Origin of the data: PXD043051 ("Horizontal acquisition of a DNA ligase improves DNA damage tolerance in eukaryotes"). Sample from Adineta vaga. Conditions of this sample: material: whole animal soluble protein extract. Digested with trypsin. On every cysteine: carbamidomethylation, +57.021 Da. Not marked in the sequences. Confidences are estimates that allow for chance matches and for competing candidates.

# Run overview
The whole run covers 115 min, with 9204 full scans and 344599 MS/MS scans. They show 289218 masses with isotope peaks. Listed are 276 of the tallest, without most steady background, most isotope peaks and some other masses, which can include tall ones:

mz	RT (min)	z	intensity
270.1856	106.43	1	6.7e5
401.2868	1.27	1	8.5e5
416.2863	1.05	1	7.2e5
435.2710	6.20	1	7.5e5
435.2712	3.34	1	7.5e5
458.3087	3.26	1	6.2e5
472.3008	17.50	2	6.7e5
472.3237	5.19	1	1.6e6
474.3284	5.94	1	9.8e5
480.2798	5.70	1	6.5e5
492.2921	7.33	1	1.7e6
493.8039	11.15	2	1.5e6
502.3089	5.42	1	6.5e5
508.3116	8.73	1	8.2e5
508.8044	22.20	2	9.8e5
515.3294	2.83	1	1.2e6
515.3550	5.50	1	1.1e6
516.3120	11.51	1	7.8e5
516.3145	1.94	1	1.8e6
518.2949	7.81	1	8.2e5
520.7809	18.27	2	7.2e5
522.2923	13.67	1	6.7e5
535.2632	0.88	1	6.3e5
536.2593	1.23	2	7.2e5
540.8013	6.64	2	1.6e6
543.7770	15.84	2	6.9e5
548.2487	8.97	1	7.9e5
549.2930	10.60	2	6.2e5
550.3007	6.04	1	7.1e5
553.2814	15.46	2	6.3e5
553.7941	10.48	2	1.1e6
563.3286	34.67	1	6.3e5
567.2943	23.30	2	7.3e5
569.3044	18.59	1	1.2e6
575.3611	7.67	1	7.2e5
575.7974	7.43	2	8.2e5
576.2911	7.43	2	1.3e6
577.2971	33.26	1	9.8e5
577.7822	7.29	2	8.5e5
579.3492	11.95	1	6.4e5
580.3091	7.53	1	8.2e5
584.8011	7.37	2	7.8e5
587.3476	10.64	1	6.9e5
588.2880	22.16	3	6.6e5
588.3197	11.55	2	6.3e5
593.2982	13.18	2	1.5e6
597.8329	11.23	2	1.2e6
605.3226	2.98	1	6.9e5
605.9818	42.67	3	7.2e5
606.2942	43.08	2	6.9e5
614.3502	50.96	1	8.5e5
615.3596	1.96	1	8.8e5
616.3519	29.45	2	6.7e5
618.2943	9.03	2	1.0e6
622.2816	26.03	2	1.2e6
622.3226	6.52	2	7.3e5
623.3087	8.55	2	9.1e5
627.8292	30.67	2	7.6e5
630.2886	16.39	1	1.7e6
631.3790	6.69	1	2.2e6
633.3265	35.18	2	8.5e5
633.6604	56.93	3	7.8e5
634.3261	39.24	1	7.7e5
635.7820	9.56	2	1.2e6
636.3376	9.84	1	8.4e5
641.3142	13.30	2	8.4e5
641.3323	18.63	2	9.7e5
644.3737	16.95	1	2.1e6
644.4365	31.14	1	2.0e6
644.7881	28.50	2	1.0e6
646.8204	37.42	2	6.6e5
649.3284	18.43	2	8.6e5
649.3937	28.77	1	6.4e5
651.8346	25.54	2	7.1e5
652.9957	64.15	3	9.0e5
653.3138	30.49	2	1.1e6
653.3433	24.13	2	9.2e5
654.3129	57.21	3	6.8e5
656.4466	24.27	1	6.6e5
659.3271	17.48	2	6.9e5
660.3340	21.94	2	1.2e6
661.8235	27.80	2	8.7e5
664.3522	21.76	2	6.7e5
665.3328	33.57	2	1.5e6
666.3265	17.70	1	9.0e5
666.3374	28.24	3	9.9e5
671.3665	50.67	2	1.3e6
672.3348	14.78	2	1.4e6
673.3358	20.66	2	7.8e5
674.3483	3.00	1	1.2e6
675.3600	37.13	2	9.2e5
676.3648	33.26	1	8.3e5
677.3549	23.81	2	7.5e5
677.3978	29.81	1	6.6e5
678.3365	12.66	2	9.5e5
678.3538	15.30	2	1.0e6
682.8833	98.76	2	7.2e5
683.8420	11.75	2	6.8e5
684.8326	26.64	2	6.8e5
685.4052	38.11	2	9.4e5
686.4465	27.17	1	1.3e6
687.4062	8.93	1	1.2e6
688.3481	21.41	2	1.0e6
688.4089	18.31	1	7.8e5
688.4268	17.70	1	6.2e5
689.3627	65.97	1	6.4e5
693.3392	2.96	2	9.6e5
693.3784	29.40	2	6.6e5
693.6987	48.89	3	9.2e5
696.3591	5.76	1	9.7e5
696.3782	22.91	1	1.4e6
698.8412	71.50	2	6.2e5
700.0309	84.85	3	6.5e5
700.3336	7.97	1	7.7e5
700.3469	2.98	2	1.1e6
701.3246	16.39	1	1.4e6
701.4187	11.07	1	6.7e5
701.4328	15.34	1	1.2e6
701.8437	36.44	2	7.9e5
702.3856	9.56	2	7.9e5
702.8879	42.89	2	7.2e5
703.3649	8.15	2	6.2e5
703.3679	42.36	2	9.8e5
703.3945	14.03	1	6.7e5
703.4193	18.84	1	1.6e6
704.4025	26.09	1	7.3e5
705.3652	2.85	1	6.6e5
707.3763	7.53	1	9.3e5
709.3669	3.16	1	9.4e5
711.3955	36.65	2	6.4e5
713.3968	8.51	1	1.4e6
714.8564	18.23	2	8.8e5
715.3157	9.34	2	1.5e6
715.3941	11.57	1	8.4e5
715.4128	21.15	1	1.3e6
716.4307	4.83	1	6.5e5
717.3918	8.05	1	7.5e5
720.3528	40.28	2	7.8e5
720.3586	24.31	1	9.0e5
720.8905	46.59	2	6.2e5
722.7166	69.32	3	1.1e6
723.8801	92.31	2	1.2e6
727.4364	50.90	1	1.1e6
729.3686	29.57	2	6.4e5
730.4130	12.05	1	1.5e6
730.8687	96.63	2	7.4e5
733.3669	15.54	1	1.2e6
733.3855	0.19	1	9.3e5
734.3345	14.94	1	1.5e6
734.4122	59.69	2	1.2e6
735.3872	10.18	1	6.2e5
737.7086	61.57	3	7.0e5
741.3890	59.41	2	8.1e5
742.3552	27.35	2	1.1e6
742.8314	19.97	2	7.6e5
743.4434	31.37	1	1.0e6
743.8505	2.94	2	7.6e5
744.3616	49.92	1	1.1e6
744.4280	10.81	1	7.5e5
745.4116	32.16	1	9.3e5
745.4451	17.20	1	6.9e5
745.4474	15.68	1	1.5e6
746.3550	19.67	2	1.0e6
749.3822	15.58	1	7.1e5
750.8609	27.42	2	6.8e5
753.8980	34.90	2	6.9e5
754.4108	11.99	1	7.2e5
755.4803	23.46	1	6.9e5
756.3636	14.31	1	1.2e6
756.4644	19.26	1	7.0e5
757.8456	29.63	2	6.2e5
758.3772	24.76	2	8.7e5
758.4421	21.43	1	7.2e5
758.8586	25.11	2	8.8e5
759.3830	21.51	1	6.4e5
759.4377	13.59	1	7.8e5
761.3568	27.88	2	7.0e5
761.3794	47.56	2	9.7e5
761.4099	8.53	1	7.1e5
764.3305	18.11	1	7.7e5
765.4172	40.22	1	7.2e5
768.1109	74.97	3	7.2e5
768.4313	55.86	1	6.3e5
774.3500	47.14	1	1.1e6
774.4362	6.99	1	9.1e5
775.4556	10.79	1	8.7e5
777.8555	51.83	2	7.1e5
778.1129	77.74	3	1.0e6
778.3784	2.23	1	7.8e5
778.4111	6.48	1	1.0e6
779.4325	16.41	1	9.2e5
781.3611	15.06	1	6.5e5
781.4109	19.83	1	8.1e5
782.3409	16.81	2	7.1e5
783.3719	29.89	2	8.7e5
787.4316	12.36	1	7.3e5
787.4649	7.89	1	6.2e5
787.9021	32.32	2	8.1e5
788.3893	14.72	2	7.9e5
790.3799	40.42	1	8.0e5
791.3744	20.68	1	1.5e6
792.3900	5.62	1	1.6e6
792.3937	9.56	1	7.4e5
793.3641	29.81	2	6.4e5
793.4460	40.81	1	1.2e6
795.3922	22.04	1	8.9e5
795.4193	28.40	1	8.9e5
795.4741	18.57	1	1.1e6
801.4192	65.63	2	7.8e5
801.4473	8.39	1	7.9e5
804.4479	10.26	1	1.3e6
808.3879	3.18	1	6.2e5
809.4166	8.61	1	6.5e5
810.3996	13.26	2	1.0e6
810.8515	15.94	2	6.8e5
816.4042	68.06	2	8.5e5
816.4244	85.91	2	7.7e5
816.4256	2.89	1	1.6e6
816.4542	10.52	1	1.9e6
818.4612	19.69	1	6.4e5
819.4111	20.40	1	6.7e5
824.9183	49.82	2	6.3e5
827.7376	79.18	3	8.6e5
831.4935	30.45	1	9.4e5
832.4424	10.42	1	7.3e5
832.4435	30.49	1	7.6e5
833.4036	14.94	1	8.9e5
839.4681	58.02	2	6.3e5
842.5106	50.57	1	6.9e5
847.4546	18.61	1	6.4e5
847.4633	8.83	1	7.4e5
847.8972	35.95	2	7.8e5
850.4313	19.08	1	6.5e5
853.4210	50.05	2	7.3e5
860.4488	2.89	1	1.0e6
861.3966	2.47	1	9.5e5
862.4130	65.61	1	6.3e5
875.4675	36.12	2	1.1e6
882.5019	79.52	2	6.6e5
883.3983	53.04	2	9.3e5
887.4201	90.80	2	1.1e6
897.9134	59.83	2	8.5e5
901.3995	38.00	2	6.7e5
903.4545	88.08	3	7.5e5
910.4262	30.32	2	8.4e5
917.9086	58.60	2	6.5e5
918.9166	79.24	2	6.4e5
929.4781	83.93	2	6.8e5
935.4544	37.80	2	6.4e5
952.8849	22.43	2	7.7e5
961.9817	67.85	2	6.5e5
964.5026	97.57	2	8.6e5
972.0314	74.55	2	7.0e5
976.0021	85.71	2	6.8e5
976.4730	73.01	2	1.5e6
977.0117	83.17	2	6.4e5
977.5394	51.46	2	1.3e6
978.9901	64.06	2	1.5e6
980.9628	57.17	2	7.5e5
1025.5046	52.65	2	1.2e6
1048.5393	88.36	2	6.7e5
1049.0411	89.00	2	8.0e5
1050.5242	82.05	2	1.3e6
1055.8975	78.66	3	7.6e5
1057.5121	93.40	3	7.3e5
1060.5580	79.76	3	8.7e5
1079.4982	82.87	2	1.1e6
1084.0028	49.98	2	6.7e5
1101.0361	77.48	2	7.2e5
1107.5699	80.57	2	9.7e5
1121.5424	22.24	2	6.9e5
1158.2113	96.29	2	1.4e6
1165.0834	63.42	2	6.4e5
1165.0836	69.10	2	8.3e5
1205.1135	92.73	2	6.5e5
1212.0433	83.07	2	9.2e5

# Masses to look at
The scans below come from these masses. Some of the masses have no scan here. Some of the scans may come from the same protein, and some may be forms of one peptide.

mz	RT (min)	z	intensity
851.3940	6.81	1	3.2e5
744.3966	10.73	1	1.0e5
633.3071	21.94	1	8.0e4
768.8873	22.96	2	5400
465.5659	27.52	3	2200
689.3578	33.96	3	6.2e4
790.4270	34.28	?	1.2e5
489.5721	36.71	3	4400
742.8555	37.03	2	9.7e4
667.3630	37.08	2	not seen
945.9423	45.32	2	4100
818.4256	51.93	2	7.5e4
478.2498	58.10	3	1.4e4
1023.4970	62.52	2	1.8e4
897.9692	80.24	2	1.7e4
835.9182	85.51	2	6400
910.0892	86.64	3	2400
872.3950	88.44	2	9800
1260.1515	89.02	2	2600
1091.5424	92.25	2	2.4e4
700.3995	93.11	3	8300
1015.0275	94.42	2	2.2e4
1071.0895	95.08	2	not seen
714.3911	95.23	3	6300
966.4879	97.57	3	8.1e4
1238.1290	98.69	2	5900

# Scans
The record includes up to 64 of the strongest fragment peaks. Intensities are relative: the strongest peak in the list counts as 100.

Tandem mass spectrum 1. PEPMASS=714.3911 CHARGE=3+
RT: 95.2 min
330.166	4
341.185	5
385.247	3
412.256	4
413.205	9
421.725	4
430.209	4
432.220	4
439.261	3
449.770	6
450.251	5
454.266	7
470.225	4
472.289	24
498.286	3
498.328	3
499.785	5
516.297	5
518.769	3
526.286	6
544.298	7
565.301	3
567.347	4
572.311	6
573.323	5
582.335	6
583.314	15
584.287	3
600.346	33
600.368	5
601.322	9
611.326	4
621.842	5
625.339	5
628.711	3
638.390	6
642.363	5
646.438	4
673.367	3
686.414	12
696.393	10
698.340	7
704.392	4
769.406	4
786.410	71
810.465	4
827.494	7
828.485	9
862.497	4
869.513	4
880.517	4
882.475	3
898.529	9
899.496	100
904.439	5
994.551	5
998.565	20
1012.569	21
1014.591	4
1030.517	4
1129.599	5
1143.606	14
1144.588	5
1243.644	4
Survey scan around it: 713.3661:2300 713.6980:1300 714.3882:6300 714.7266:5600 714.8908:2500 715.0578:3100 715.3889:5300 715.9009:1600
Matched peaks: 472.29 (y4), 600.35 (y5 +Q), 786.41 (y7 +AD), 899.50 (y8 +L), 450.25 (y8^2), 998.57 (y9 +V), 499.79 (y9^2), 1129.60 (y10 +M), 565.30 (y10^2), 1243.64 (y11 +N), 330.17 (b3 +IES), 544.30 (b5 +TL), 601.32 (b6 +G), 827.49 (b8 +LL), 898.53 (b9 +A), 1012.57 (b10 +N), 1143.61 (b11 +M), 582.34 (y5-18), 882.48 (y8-17), 413.21 (b4-18), 526.29 (b5-18), 583.31 (b6-18), 696.39 (b7-18), 880.52 (b9-18), 994.55 (b10-18), 573.32 (a6), 385.25 (TLGL internal), 412.26 (LLAN internal), 430.21 (LANM internal)
Candidate peptides: {"IESTLGLLANMVLADQPTVR": 0.99}
Source protein: a variant or close relative of Dynein heavy chain, cytoplasmic (EDS130_LOCUS21755, A0A814RNX3, Adineta ricciae)

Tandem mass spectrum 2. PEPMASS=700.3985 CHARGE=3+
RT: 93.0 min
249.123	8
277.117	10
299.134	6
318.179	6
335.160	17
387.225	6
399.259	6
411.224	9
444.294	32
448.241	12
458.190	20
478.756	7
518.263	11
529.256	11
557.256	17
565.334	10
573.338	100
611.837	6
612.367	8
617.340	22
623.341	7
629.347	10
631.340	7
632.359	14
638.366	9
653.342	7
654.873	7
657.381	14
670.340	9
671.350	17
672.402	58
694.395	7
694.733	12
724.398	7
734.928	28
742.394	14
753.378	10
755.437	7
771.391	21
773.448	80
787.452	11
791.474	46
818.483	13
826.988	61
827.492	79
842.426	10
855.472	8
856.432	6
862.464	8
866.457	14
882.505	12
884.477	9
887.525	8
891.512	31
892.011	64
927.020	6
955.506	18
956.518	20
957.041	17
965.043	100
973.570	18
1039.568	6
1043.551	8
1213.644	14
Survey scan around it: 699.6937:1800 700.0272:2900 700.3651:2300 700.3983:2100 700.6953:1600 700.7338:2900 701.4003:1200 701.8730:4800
Matched peaks: none made
Candidate peptides: no peptide assigned

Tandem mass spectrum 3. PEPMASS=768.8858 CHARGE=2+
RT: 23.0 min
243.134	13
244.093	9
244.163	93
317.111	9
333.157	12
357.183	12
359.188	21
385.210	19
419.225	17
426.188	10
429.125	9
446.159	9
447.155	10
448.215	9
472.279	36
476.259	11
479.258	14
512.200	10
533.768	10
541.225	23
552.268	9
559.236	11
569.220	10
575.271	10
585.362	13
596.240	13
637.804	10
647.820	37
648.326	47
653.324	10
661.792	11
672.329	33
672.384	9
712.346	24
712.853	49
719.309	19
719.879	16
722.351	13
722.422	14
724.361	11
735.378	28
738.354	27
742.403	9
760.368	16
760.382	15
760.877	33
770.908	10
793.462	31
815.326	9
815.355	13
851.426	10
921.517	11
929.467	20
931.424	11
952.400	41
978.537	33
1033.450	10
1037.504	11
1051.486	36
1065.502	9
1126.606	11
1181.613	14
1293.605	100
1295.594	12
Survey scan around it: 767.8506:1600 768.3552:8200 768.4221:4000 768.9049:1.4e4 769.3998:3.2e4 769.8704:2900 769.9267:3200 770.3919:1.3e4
Matched peaks: 244.16 (y2 +PK), 359.19 (y3 +D), 472.28 (y4 +I), 585.36 (y5 +I), 722.42 (y6 +H), 793.46 (y7 +A), 921.52 (y8 +Q), 978.54 (y9 +G), 647.82 (y12^2 +NSD), 712.35 (y13^2 +E), 243.13 (b2 +IE), 357.18 (b3 +N), 559.24 (b5 +SD), 815.36 (b8 +GQA), 952.40 (b9 +H), 1065.50 (b10 +I), 1293.61 (b12 +ID), 541.23 (b5-18), 1037.50 (a10), 760.37 (p-17^2), 244.09 (EN internal), 317.11 (NSD internal), 648.33 (y12^2 iso1)
Candidate peptides: {"IENSDGQAHIIDPK": 0.99}
Source protein: a variant or close relative of Dynein heavy chain, cytoplasmic (EDS130_LOCUS21755, A0A814RNX3, Adineta ricciae)

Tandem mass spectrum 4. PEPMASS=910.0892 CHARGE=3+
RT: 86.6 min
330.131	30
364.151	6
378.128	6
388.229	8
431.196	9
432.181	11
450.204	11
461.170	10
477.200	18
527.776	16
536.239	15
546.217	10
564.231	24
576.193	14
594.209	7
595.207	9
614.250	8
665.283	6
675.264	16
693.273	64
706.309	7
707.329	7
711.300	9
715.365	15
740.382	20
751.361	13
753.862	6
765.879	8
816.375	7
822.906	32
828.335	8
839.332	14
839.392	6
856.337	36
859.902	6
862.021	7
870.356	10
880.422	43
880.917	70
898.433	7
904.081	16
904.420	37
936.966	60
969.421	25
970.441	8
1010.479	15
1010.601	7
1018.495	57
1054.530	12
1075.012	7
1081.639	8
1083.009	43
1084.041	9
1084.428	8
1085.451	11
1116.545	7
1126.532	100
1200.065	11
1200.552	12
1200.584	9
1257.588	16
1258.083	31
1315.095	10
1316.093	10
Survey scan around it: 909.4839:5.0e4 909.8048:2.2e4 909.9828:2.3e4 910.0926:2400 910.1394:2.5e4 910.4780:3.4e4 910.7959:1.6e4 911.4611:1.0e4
Matched peaks: 388.23 (y3 +VNR), 740.38 (y6 +QSH), 1054.53 (y9 +NSL), 527.78 (y9^2), 715.37 (y12^2 +DFL), 765.88 (y13^2 +T), 822.91 (y14^2 +N), 880.42 (y15^2 +D), 936.97 (y16^2 +L), 1018.50 (y17^2 +Y), 1083.01 (y18^2 +E), 1126.53 (y19^2 +S), 1200.07 (y20^2 +F), 1257.59 (y21^2 +D), 1315.10 (y22^2 +D), 330.13 (b3 +VDD), 477.20 (b4 +F), 564.23 (b5 +S), 693.27 (b6 +E), 856.34 (b7 +Y), 969.42 (b8 +L), 546.22 (b5-18), 675.26 (b6-18), 536.24 (a5), 665.28 (a6), 904.08 (p-18^3), 904.42 (p-17^3), 364.15 (FSE internal), 378.13 (DDF internal), 880.92 (y15^2 iso1), 1258.08 (y21^2 iso1)
Candidate peptides: {"VDDFSEYLDNTDFLNSLQSHVNR": 0.99}
Source protein: Dynein heavy chain, cytoplasmic (EDS130_LOCUS21755, A0A814RNX3, Adineta ricciae)

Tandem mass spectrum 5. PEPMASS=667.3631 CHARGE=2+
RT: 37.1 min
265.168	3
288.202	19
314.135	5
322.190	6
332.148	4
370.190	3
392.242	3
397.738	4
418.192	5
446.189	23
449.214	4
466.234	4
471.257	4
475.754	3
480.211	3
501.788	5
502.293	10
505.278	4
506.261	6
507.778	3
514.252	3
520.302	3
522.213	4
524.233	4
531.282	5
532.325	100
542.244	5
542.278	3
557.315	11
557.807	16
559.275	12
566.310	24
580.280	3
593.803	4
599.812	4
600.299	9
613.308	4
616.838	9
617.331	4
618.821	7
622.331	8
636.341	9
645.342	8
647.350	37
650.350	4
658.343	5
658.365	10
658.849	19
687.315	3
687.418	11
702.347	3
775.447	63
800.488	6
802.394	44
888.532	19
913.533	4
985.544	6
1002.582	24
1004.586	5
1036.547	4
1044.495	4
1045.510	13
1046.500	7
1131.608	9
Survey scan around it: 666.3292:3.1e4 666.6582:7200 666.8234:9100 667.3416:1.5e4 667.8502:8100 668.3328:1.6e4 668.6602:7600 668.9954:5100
Matched peaks: 322.19 (y2 +FR), 532.33 (y4 +PL), 647.35 (y5 +D), 775.45 (y6 +K), 888.53 (y7 +I), 1002.58 (y8 +N), 501.79 (y8^2), 1131.61 (y9 +E), 566.31 (y9^2), 616.84 (y10^2 +T), 332.15 (b3 +TTE), 446.19 (b4 +N), 559.28 (b5 +I), 802.39 (b7 +KD), 985.54 (y8-17), 557.32 (y9-18^2), 557.81 (y9-17^2), 314.14 (b3-18), 542.24 (b5-17), 418.19 (a4), 658.34 (p-18^2), 658.85 (p-17^2), 471.26 (NIKD internal)
Candidate peptides: {"TTENIKDPLFR": 0.99}
Source protein: a variant or close relative of Dynein heavy chain, cytoplasmic (EDS130_LOCUS21755, A0A814RNX3, Adineta ricciae)

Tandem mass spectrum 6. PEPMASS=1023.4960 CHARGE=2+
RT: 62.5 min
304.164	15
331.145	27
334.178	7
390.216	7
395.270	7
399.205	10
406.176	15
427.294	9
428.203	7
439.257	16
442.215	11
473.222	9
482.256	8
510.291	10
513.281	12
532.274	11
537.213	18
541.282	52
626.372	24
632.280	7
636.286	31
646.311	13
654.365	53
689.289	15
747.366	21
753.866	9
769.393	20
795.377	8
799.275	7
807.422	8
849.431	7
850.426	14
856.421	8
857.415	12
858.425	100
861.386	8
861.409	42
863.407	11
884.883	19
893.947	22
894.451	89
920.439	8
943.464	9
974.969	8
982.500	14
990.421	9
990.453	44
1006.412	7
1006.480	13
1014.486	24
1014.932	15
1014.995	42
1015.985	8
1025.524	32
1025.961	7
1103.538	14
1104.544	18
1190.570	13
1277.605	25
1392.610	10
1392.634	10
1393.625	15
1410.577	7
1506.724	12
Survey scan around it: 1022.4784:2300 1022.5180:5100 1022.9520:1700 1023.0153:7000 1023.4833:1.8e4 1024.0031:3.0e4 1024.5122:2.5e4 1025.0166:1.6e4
Matched peaks: 304.16 (y2 +ER), 532.27 (y4 +DI), 646.31 (y5 +N), 747.37 (y6 +T), 861.41 (y7 +N), 990.45 (y8 +E), 1103.54 (y9 +L), 1190.57 (y10 +S), 1277.61 (y11 +S), 1392.63 (y12 +D), 858.43 (y15^2 +PIL), 893.95 (y16^2 +A), 331.15 (b3 +VCA), 541.28 (b5 +PI), 654.37 (b6 +L), 769.39 (b7 +D), 856.42 (b8 +S), 943.46 (b9 +S), 849.43 (y15-18^2), 626.37 (a6), 1014.49 (p-18^2), 395.27 (APIL internal), 439.26 (PILD internal), 442.22 (CAPI internal), 1015.00 (p-18^2 iso1), 1104.54 (y9 iso1), 1393.63 (y12 iso1)
Candidate peptides: {"VCAPILDSSLENTNDIER": 0.99}
Source protein: Dynein heavy chain, cytoplasmic (EDS130_LOCUS21755, A0A814RNX3, Adineta ricciae)

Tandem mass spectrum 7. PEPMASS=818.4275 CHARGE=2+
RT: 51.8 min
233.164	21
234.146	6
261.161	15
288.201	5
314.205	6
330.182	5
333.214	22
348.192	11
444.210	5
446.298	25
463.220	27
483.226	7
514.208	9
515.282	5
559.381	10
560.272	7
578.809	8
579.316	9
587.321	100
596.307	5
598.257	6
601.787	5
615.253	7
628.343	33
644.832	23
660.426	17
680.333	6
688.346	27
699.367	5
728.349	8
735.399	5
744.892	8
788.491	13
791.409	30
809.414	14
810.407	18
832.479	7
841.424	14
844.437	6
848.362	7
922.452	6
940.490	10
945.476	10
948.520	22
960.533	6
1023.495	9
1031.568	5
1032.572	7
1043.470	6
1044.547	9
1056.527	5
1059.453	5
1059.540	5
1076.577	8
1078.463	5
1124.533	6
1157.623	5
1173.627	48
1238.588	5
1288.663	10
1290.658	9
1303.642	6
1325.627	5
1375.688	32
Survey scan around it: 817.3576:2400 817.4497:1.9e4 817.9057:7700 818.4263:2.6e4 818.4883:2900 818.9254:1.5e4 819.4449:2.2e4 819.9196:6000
Matched peaks: 234.15 (y2 +SK), 333.21 (y3 +V), 446.30 (y4 +L), 559.38 (y5 +L), 660.43 (y6 +T), 788.49 (y7 +Q), 948.52 (y8 +C), 1076.58 (y9 +Q), 1173.63 (y10 +P), 587.32 (y10^2), 1288.66 (y11 +D), 644.83 (y11^2), 1375.69 (y12 +S), 688.35 (y12^2), 744.89 (y13^2 +I), 261.16 (b2 +FI), 348.19 (b3 +S), 463.22 (b4 +D), 560.27 (b5 +P), 848.36 (b7 +QC), 1303.64 (b11), 1059.54 (y9-17), 578.81 (y10-17^2), 330.18 (b3-18), 1059.45 (b9-18), 233.16 (a2), 809.41 (p-18^2), 514.21 (PQCQ internal), 615.25 (PQCQT internal)
Candidate peptides: {"FISDPQCQTLLVSK": 0.99}
Source protein: Dynein heavy chain, cytoplasmic (EDS130_LOCUS21755, A0A814RNX3, Adineta ricciae)

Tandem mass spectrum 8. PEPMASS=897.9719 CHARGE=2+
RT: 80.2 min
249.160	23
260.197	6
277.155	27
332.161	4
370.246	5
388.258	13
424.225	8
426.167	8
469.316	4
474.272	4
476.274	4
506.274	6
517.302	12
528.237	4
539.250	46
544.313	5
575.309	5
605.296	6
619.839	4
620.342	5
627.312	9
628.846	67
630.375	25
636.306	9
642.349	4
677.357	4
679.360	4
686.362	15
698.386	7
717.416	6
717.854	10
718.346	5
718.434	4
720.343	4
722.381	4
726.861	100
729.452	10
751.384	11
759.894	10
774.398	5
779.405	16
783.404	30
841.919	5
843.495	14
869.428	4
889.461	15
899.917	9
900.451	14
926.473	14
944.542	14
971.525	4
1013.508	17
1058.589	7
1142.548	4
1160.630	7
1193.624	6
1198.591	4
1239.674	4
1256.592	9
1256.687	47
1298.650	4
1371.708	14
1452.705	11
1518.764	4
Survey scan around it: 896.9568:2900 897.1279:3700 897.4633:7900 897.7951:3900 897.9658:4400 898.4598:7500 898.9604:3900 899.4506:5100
Matched peaks: 260.20 (y2 +LK), 388.26 (y3 +Q), 517.30 (y4 +E), 630.38 (y5 +L), 729.45 (y6 +V), 843.50 (y7 +N), 944.54 (y8 +T), 1058.59 (y9 +N), 1256.69 (y11 +PT), 628.85 (y11^2), 1371.71 (y12 +D), 686.36 (y12^2), 1518.76 (y13 +F), 759.89 (y13^2), 277.16 (b2 +LY), 424.23 (b3 +F), 539.25 (b4 +D), 636.31 (b5 +P), 370.25 (y3-18), 1239.67 (y11-17), 619.84 (y11-18^2), 620.34 (y11-17^2), 677.36 (y12-18^2), 751.38 (y13-17^2), 249.16 (a2), 889.46 (p-17^2), 426.17 (YFD internal), 627.31 (PTNTNV internal)
Candidate peptides: {"LYFDPTNTNVLEQLK": 0.99}
Source protein: a variant or close relative of Dynein heavy chain, cytoplasmic (EDS130_LOCUS21755, A0A814RNX3, Adineta ricciae)

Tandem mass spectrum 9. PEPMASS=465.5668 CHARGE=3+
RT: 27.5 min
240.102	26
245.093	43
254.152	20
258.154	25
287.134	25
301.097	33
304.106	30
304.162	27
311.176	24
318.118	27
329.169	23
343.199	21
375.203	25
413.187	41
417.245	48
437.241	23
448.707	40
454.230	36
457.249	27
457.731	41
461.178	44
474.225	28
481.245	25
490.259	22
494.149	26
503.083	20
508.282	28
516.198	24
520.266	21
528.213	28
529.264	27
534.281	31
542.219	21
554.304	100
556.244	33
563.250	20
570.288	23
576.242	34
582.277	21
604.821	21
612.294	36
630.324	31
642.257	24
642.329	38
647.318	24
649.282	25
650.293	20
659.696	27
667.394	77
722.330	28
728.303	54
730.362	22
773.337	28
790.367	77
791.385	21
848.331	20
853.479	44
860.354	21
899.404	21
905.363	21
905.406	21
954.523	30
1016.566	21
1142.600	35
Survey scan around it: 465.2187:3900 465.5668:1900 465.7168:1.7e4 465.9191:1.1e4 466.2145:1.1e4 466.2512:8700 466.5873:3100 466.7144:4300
Matched peaks: 304.16 (y2 +ER), 417.25 (y3 +L), 554.30 (y4 +H), 667.39 (y5 +I), 853.48 (y6 +W), 954.52 (y7 +T), 647.32 (y10^2 +SDH), 542.22 (b5), 728.30 (b6 +W), 287.13 (y2-17)
Candidate peptides: {"TSDHTWIHLER": 0.99}
Source protein: a variant or close relative of Dynein heavy chain, cytoplasmic (EDS130_LOCUS21755, A0A814RNX3, Adineta ricciae)

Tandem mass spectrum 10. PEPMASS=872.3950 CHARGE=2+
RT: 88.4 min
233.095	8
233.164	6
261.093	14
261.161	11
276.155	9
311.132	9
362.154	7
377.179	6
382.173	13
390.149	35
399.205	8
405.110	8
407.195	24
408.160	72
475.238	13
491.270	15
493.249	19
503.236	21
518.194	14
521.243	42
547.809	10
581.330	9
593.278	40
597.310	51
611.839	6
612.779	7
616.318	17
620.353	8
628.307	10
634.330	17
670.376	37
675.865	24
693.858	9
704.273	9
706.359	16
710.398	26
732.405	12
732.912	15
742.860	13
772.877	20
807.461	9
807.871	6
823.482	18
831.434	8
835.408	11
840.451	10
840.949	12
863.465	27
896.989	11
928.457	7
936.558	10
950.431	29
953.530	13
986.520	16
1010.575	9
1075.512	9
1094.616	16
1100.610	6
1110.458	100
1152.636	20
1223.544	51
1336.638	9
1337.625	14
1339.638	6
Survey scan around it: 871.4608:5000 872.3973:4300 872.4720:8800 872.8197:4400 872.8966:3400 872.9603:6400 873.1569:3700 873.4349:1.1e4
Matched peaks: 276.16 (y2 +EK), 407.20 (y3 +M), 593.28 (y4 +W), 706.36 (y5 +L), 835.41 (y6 +E), 950.43 (y7 +D), 1110.46 (y8 +C), 1223.54 (y9 +I), 1336.64 (y10 +L), 807.87 (y12^2 +MF), 261.09 (b2 +EM), 408.16 (b3 +F), 521.24 (b4 +L), 634.33 (b5 +I), 390.15 (b3-18), 503.24 (b4-18), 616.32 (b5-18), 233.10 (a2), 493.25 (a4), 233.16 (FL-28 internal), 261.16 (FL internal), 405.11 (CDE internal), 518.19 (ICDE internal)
Candidate peptides: {"EMFLICDELWMEK": 0.99}
Source protein: a variant or close relative of Dynein heavy chain, cytoplasmic (EDS130_LOCUS21755, A0A814RNX3, Adineta ricciae)
Probably mixed in: HGPHPASLIALQQISELLLPHTSR, 3+, precursor 872.49. Ions: 597.31 (y5), 710.40 (y6), 823.48 (y7), 936.56 (y8), 1094.62 (b11), 1152.64 (y10)

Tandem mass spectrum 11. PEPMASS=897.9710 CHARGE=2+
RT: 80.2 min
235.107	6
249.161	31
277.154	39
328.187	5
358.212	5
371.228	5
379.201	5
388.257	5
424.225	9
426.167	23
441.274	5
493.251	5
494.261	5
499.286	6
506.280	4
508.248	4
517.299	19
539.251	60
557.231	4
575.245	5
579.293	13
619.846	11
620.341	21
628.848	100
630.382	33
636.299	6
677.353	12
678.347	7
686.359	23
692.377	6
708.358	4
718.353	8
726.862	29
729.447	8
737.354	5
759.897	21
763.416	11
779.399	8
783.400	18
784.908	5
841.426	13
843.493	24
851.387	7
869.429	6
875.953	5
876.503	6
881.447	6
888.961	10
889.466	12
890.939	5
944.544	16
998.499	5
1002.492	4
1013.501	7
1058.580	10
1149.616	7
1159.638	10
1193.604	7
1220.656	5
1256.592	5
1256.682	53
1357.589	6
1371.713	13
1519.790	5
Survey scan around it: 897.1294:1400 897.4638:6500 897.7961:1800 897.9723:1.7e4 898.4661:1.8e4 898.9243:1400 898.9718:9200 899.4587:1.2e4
Same precursor as scan 8 and at about the same time. Shared peaks include that scan's y7, y8, y9, y11, y11^2, y12, y12^2 and y13^2.
Matched peaks: 388.26 (y3 +QLK), 517.30 (y4 +E), 630.38 (y5 +L), 729.45 (y6 +V), 843.49 (y7 +N), 944.54 (y8 +T), 1058.58 (y9 +N), 1159.64 (y10 +T), 1256.68 (y11 +P), 628.85 (y11^2), 1371.71 (y12 +D), 686.36 (y12^2), 759.90 (y13^2 +F), 841.43 (y14^2 +Y), 277.15 (b2 +LY), 424.23 (b3 +F), 539.25 (b4 +D), 636.30 (b5 +P), 737.35 (b6 +T), 851.39 (b7 +N), 371.23 (y3-17), 499.29 (y4-18), 619.85 (y11-18^2), 620.34 (y11-17^2), 677.35 (y12-18^2), 249.16 (a2), 888.96 (p-18^2), 889.47 (p-17^2), 426.17 (YFD internal)
Candidate peptides: {"LYFDPTNTNVLEQLK": 0.99}
Source protein: a variant or close relative of Dynein heavy chain, cytoplasmic (EDS130_LOCUS21755, A0A814RNX3, Adineta ricciae)

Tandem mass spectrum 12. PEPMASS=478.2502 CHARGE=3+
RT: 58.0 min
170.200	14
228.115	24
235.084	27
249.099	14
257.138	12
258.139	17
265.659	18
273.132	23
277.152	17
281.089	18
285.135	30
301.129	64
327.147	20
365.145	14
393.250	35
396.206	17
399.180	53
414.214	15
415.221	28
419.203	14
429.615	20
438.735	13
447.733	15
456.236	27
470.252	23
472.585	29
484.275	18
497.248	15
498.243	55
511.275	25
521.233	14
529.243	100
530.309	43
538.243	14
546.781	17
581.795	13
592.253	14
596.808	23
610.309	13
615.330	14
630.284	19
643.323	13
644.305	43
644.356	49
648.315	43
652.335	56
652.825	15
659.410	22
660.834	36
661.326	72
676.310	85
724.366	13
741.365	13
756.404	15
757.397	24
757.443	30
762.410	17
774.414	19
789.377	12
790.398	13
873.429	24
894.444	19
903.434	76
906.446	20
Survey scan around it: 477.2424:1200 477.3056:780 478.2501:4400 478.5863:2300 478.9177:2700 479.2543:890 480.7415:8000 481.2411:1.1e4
Matched peaks: 393.25 (y3 +FVK), 530.31 (y4 +H), 265.66 (y4^2), 644.36 (y5 +N), 757.44 (y6 +I), 301.13 (b2 +HY), 414.21 (b3 +I), 529.24 (b4 +D), 676.31 (b5 +F), 789.38 (b6 +I), 903.43 (b7 +N), 396.21 (b3-18), 273.13 (a2), 648.32 (a5), 399.18 (NHF internal), 498.24 (NHFV internal)
Candidate peptides: {"HYIDFINHFVK": 0.99}
Source protein: a variant or close relative of Dynein heavy chain, cytoplasmic (EDS130_LOCUS21755, A0A814RNX3, Adineta ricciae)

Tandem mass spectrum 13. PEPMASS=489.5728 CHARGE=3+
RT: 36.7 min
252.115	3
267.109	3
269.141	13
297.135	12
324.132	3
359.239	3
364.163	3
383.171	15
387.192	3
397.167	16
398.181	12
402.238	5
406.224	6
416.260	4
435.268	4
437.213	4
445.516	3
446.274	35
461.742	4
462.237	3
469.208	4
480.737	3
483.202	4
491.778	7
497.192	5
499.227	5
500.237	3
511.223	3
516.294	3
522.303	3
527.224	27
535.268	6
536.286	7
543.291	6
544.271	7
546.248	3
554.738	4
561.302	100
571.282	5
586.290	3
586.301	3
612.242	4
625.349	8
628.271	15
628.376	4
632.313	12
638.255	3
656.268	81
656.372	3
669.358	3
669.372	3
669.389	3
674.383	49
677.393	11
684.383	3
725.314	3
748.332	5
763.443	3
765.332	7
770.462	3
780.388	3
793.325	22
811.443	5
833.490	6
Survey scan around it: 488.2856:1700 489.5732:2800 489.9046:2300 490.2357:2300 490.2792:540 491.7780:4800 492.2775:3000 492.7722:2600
Matched peaks: 359.24 (y3 +IAR), 446.27 (y4 +S), 561.30 (y5 +D), 674.38 (y6 +I), 811.44 (y7 +H), 406.22 (y7^2), 535.27 (y9^2 +EE), 398.18 (b3 +QWT(-h2o)), 527.22 (b4 +E), 656.27 (b5 +E), 793.33 (b6 +H), 397.17 (b6^2), 511.22 (b8^2 +ID), 554.74 (b9^2 +S), 543.29 (y5-18), 544.27 (y5-17), 656.37 (y6-18), 461.74 (y8-18^2), 462.24 (y8-17^2), 297.14 (b2-18), 638.26 (b5-18), 499.23 (a4), 628.27 (a5), 765.33 (a6), 267.11 (EH internal)
Candidate peptides: {"QWT(-h2o)EEHIDSIAR": 0.45, "QWTEE(-h2o)HIDSIAR": 0.40, "anything else": 0.15}
The fragments leave the site open.
Source protein: a variant or close relative of Dynein heavy chain, cytoplasmic (EDS130_LOCUS21755, A0A814RNX3, Adineta ricciae)

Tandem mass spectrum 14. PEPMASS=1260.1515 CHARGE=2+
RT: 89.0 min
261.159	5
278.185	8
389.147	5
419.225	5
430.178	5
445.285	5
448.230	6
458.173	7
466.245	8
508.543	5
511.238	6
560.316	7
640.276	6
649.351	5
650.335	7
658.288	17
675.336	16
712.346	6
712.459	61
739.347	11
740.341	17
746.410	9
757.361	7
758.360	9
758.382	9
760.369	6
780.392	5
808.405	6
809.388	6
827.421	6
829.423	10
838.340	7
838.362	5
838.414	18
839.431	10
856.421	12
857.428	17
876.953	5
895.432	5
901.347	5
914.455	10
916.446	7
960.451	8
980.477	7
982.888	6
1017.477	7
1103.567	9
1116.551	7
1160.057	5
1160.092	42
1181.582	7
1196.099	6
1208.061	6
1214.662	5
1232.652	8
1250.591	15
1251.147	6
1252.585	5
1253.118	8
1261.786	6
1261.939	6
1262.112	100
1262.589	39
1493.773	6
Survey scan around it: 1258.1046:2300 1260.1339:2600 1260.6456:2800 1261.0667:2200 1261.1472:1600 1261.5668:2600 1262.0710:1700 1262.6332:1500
Matched peaks: 712.46 (y6), 1232.65 (y11), 1493.77 (y13 +NF), 1160.09 (y21^2), 658.29 (b6), 757.36 (b7 +V), 856.42 (b8 +V), 1214.66 (y11-18), 511.24 (b5-18), 640.28 (b6-18), 739.35 (b7-18), 838.41 (b8-18), 895.43 (b9-18), 1251.15 (p-18^2), 389.15 (CEV internal), 458.17 (PACE internal)
Candidate peptides: {"SLPACEVVGLNFSCATTPELILK": 0.90}
Source protein: a variant or close relative of Dynein heavy chain, cytoplasmic (EDS130_LOCUS21755, A0A814RNX3, Adineta ricciae)

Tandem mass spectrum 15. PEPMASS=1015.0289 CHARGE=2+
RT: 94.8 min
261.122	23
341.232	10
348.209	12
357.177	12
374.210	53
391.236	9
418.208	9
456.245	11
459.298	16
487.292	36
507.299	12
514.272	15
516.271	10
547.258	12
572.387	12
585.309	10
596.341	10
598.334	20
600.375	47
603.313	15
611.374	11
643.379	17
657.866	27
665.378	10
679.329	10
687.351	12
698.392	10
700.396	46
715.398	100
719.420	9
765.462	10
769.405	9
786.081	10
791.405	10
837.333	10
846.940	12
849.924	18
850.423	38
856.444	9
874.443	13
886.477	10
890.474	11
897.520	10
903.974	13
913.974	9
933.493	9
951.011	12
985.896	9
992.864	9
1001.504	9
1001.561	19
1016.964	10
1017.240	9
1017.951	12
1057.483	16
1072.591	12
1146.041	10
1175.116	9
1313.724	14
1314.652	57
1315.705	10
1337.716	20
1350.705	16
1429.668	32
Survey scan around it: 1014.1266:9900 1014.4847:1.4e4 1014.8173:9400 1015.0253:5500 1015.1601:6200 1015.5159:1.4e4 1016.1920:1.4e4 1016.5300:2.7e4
Matched peaks: 598.33 (y4), 874.44 (y6 +FE), 1314.65 (y11), 1429.67 (y12 +D), 933.49 (y16^2), 261.12 (b2 +YP), 374.21 (b3 +L), 487.29 (b4 +I), 600.38 (b5 +I), 715.40 (b6 +D), 856.44 (y6-18), 459.30 (a4)
Candidate peptides: {"YPLIIDPSGQAFEFLYR": 0.99}
Source protein: a variant or close relative of Dynein heavy chain, cytoplasmic (EDS130_LOCUS21755, A0A814RNX3, Adineta ricciae)

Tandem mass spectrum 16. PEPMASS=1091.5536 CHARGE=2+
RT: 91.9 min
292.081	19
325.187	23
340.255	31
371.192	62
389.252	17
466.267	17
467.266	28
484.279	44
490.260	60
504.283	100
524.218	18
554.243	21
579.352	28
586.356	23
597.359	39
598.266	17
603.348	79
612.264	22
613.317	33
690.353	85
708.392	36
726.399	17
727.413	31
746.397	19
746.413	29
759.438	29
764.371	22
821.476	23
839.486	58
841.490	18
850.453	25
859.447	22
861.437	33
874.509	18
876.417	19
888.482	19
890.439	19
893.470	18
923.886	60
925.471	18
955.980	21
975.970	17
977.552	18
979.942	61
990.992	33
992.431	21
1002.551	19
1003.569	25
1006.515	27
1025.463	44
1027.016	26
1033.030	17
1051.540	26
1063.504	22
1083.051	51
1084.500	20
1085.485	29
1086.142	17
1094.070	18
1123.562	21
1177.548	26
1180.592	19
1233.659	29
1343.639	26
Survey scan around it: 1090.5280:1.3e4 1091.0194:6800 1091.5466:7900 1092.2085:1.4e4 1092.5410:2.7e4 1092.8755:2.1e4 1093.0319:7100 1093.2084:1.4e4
Matched peaks: 490.26 (y4), 603.35 (y5 +I), 759.44 (y7 +GV), 888.48 (y8 +E), 1051.54 (y9 +Y), 1180.59 (y10 +E), 1343.64 (y11 +Y), 371.19 (b3 +EQL), 484.28 (b4 +I), 597.36 (b5 +L), 726.40 (b6 +E), 839.49 (b7 +L), 1002.55 (b8 +Y), 466.27 (b4-18), 579.35 (b5-18), 708.39 (b6-18), 821.48 (b7-18), 1083.05 (p-17^2)
Candidate peptides: {"EQLILELYEYEGVITNQK": 0.90}
Source protein: a variant or close relative of Dynein heavy chain, cytoplasmic (EDS130_LOCUS21755, A0A814RNX3, Adineta ricciae)

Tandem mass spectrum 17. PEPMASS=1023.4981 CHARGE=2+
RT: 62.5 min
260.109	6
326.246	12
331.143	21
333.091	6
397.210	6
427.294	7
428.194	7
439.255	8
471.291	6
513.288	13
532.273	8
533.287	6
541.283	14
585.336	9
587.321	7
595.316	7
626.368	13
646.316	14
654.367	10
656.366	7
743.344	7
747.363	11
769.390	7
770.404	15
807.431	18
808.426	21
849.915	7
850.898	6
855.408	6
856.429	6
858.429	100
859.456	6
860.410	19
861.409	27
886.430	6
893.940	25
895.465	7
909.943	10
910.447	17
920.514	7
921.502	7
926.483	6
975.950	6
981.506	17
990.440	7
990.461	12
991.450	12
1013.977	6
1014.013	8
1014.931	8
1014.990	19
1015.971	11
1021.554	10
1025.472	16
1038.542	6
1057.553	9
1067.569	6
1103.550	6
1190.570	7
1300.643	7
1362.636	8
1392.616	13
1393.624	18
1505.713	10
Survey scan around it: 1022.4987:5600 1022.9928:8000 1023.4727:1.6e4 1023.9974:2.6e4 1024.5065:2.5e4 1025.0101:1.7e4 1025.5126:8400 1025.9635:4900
Same precursor as scan 6 and at about the same time. Recurring here: scan 6's y6, y7, y8, y9, y10, y12, y15^2 and y16^2.
Matched peaks: 532.27 (y4), 646.32 (y5 +N), 747.36 (y6 +T), 861.41 (y7 +N), 990.44 (y8 +E), 1103.55 (y9 +L), 1190.57 (y10 +S), 1392.62 (y12 +DS), 1505.71 (y13 +L), 858.43 (y15^2 +PI), 893.94 (y16^2 +A), 260.11 (b2 +VC), 331.14 (b3 +A), 428.19 (b4 +P), 541.28 (b5 +I), 654.37 (b6 +L), 769.39 (b7 +D), 856.43 (b8 +S), 849.92 (y15-17^2), 1038.54 (b10-18), 513.29 (a5), 626.37 (a6), 1014.99 (p-17^2), 439.26 (PILD internal), 1393.62 (y12 iso1)
Candidate peptides: {"VCAPILDSSLENTNDIER": 0.99}
Source protein: Dynein heavy chain, cytoplasmic (EDS130_LOCUS21755, A0A814RNX3, Adineta ricciae)

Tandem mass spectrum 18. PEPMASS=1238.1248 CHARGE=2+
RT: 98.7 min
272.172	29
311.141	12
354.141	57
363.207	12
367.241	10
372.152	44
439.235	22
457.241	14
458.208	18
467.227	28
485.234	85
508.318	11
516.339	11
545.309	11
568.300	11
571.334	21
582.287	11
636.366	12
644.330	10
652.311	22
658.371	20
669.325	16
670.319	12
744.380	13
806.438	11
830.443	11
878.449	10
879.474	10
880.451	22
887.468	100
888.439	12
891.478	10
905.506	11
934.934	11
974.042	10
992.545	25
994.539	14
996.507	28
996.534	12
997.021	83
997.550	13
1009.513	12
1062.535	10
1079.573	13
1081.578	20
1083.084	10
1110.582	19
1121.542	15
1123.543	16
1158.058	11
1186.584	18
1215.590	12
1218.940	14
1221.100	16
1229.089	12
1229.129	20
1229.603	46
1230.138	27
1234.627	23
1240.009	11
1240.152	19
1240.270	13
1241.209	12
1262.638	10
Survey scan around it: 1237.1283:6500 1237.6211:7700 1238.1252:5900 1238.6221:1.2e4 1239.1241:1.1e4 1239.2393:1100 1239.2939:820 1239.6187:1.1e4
Matched peaks: 830.44 (y7), 887.47 (y8 +G), 311.14 (b2 +FY), 458.21 (b3 +F)
Candidate peptides: {"FYFIGDEDLLEMIGNSNNLLR picked at isotope +2": 0.35, "FYFIGDEDLLEMIGNSNNLIR picked at isotope +2": 0.15, "anything else": 0.50}
These differ only by I and L, which have the same mass.
Source protein: a variant or close relative of Dynein heavy chain, cytoplasmic (EDS130_LOCUS21755, A0A814RNX3, Adineta ricciae), if the peptide is right

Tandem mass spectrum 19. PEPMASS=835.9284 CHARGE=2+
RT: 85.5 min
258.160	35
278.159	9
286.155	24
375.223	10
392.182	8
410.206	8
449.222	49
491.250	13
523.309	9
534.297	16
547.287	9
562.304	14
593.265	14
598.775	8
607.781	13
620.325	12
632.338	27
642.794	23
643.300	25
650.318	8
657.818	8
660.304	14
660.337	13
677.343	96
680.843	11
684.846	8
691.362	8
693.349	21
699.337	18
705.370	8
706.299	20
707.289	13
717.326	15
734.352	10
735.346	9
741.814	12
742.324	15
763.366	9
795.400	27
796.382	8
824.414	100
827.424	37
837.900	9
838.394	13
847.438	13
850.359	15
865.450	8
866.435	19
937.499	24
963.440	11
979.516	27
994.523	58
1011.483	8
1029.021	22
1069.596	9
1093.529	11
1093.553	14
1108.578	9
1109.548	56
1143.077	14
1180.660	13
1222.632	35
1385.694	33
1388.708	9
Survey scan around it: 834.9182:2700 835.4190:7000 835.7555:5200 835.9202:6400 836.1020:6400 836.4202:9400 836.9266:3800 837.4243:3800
Matched peaks: 375.22 (y3 +DIK), 620.33 (y6 +SSA), 677.34 (y7 +G), 824.41 (y8 +F), 937.50 (y9 +I), 1109.55 (y11 +DG), 1222.63 (y12 +L), 1385.69 (y13 +Y), 693.35 (y13^2), 286.16 (b2 +WV), 449.22 (b3 +Y), 562.30 (b4 +L), 734.35 (b6 +DG), 847.44 (b7 +I), 684.85 (y13-17^2), 258.16 (a2), 392.18 (YLD internal), 491.25 (VYLD internal)
Candidate peptides: {"WVYLDGIFGSSADIK": 0.99}
Source protein: a variant or close relative of Dynein heavy chain, cytoplasmic (EDS130_LOCUS21755, A0A814RNX3, Adineta ricciae)

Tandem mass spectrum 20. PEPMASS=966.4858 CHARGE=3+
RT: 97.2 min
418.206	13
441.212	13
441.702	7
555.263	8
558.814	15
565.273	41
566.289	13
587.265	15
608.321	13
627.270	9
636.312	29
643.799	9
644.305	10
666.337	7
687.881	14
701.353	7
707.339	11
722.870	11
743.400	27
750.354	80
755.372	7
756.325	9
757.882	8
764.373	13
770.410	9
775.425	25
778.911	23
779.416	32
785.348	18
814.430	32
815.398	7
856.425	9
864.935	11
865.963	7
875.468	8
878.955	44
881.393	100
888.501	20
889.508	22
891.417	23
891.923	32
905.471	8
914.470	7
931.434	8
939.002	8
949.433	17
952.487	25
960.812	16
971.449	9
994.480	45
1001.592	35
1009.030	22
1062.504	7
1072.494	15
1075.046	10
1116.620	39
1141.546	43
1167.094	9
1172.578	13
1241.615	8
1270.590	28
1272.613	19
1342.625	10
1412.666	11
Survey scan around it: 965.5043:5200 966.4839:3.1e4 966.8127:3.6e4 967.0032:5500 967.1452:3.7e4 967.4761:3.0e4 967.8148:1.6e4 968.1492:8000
Matched peaks: none made
Candidate peptides: not identified

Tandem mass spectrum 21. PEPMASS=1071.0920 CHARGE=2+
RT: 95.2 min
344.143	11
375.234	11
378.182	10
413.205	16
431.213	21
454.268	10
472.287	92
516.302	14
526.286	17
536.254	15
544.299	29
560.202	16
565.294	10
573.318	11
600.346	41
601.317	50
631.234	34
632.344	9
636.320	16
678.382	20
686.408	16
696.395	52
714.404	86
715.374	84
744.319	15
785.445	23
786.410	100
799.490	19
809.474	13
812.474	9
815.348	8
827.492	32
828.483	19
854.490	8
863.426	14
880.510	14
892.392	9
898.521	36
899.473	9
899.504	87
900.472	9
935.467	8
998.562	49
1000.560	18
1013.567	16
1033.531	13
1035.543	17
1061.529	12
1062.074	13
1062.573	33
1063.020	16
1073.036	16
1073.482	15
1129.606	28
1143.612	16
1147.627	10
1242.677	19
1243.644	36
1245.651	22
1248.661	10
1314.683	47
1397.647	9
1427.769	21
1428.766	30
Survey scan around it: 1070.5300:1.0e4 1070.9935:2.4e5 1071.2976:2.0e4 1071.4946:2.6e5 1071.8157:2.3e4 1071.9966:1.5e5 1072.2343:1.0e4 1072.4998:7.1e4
The same neutral mass as scan 1, in a different charge state and at about the same time. Shared peaks include scan 1's b11, y4, y5, y7, y8, y9, y10 and y11.
Matched peaks: 375.23 (y3 +TVR), 472.29 (y4 +P), 600.35 (y5 +Q), 715.37 (y6 +D), 786.41 (y7 +A), 899.50 (y8 +L), 998.56 (y9 +V), 1129.61 (y10 +M), 1243.64 (y11 +N), 1314.68 (y12 +A), 1427.77 (y13 +L), 431.21 (b4), 544.30 (b5 +L), 601.32 (b6 +G), 714.40 (b7 +L), 827.49 (b8 +L), 898.52 (b9 +A), 1143.61 (b11 +NM), 1242.68 (b12 +V), 413.21 (b4-18), 526.29 (b5-18), 696.40 (b7-18), 809.47 (b8-18), 880.51 (b9-18), 516.30 (a5), 686.41 (a7), 799.49 (a8), 1062.07 (p-18^2), 1062.57 (p-17^2), 1428.77 (y13 iso1)
Candidate peptides: {"IESTLGLLANMVLADQPTVR": 0.99}
Source protein: a variant or close relative of Dynein heavy chain, cytoplasmic (EDS130_LOCUS21755, A0A814RNX3, Adineta ricciae)
Probably mixed in: DDLFNTNATIVADLVSACAK, 2+, precursor 1069.53. Ions: 344.14 (b3), 378.18 (y3), 863.43 (y8), 1033.53 (y10)

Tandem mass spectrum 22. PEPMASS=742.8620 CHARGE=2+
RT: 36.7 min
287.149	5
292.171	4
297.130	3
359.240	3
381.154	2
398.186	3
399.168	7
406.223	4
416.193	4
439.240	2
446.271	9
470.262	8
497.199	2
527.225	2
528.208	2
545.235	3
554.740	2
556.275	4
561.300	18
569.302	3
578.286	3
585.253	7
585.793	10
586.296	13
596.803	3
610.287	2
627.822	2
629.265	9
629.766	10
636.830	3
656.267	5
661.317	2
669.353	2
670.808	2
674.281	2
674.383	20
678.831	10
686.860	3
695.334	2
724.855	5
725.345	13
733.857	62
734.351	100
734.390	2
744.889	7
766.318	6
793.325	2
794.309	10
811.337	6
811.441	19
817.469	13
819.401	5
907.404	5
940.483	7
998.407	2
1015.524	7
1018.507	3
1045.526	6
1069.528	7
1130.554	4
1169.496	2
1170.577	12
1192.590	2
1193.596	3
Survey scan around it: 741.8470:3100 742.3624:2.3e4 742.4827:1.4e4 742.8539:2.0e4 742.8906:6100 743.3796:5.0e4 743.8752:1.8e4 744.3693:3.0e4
Matched peaks: 359.24 (y3 +IAR), 446.27 (y4 +S), 561.30 (y5 +D), 674.38 (y6 +I), 811.44 (y7 +H), 406.22 (y7^2), 940.48 (y8 +E), 1069.53 (y9 +E), 1170.58 (y10 +T), 585.79 (y10^2), 678.83 (y11^2 +W), 416.19 (b3 +QWT), 545.24 (b4 +E), 674.28 (b5 +E), 811.34 (b6 +H), 398.19 (b3-18), 399.17 (b3-17), 527.23 (b4-18), 528.21 (b4-17), 656.27 (b5-18), 793.33 (b6-18), 794.31 (b6-17), 554.74 (b9-18^2), 287.15 (a2), 733.86 (p-18^2), 734.35 (p-17^2), 497.20 (TEEH internal), 586.30 (y10^2 iso1)
Candidate peptides: {"QWTEEHIDSIAR": 0.99}
Source protein: a variant or close relative of Dynein heavy chain, cytoplasmic (EDS130_LOCUS21755, A0A814RNX3, Adineta ricciae)

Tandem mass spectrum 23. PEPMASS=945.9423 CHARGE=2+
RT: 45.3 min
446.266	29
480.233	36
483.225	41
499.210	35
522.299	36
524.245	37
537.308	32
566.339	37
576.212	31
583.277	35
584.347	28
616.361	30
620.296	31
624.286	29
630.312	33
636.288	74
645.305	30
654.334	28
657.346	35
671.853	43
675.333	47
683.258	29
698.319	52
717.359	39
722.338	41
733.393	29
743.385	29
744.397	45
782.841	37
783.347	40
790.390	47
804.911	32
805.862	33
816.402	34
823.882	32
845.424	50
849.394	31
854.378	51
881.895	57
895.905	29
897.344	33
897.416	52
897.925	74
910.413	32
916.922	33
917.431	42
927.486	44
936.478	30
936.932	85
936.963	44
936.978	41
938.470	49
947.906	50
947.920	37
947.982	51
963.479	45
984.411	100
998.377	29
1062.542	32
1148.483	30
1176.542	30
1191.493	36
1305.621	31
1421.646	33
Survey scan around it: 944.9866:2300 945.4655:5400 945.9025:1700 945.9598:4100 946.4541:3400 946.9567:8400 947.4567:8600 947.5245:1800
Matched peaks: 984.41 (y8), 630.31 (b6), 743.39 (b7 +L), 963.48 (b9 +YG), 620.30 (b11-18^2), 849.39 (b15-18^2), 936.93 (p-17^2)
Candidate peptides: {"AISKDDLYGYMDQNTR picked at isotope +1": 0.45, "anything else": 0.55}
Source protein: a variant or close relative of Dynein heavy chain, cytoplasmic (EDS130_LOCUS21755, A0A814RNX3, Adineta ricciae), if the peptide is right

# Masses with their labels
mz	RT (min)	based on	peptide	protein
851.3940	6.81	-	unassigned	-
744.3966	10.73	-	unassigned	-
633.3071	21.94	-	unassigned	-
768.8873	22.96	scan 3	IENSDGQAHIIDPK	a variant or close relative of Dynein heavy chain, cytoplasmic (A0A814RNX3)
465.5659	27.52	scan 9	TSDHTWIHLER	a variant or close relative of Dynein heavy chain, cytoplasmic (A0A814RNX3)
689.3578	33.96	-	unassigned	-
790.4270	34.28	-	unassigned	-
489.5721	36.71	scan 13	QWT(-h2o)EEHIDSIAR (site uncertain)	a variant or close relative of Dynein heavy chain, cytoplasmic (A0A814RNX3)
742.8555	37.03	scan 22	QWTEEHIDSIAR	a variant or close relative of Dynein heavy chain, cytoplasmic (A0A814RNX3)
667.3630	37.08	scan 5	TTENIKDPLFR	a variant or close relative of Dynein heavy chain, cytoplasmic (A0A814RNX3)
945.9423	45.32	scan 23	AISKDDLYGYMDQNTR picked at isotope +1 (only a guess)	a variant or close relative of Dynein heavy chain, cytoplasmic (A0A814RNX3), if the peptide is right
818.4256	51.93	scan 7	FISDPQCQTLLVSK	Dynein heavy chain, cytoplasmic (A0A814RNX3)
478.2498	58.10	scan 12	HYIDFINHFVK	a variant or close relative of Dynein heavy chain, cytoplasmic (A0A814RNX3)
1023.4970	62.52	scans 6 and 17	VCAPILDSSLENTNDIER	Dynein heavy chain, cytoplasmic (A0A814RNX3)
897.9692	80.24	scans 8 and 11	LYFDPTNTNVLEQLK	a variant or close relative of Dynein heavy chain, cytoplasmic (A0A814RNX3)
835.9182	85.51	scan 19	WVYLDGIFGSSADIK	a variant or close relative of Dynein heavy chain, cytoplasmic (A0A814RNX3)
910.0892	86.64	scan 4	VDDFSEYLDNTDFLNSLQSHVNR	Dynein heavy chain, cytoplasmic (A0A814RNX3)
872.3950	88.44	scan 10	EMFLICDELWMEK	a variant or close relative of Dynein heavy chain, cytoplasmic (A0A814RNX3)
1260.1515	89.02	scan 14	SLPACEVVGLNFSCATTPELILK	a variant or close relative of Dynein heavy chain, cytoplasmic (A0A814RNX3)
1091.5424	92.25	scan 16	EQLILELYEYEGVITNQK	a variant or close relative of Dynein heavy chain, cytoplasmic (A0A814RNX3)
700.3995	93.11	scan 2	unassigned	-
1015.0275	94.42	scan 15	YPLIIDPSGQAFEFLYR	a variant or close relative of Dynein heavy chain, cytoplasmic (A0A814RNX3)
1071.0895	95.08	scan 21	IESTLGLLANMVLADQPTVR	a variant or close relative of Dynein heavy chain, cytoplasmic (A0A814RNX3)
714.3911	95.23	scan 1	IESTLGLLANMVLADQPTVR	a variant or close relative of Dynein heavy chain, cytoplasmic (A0A814RNX3)
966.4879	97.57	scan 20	unassigned	-
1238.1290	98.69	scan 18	FYFIGDEDLLEMIGNSNNLLR picked at isotope +2 (only a guess)	a variant or close relative of Dynein heavy chain, cytoplasmic (A0A814RNX3), if the peptide is right

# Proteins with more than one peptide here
- Scans 1, 3, 4, 5, 6, 7, 8, 9, 10, 11, 12, 13, 14, 15, 16, 17, 19, 21 and 22: 15 peptides of Dynein heavy chain, cytoplasmic (EDS130_LOCUS21755, A0A814RNX3, Adineta ricciae) or of its close relatives. Scans 18 and 23 may belong here too.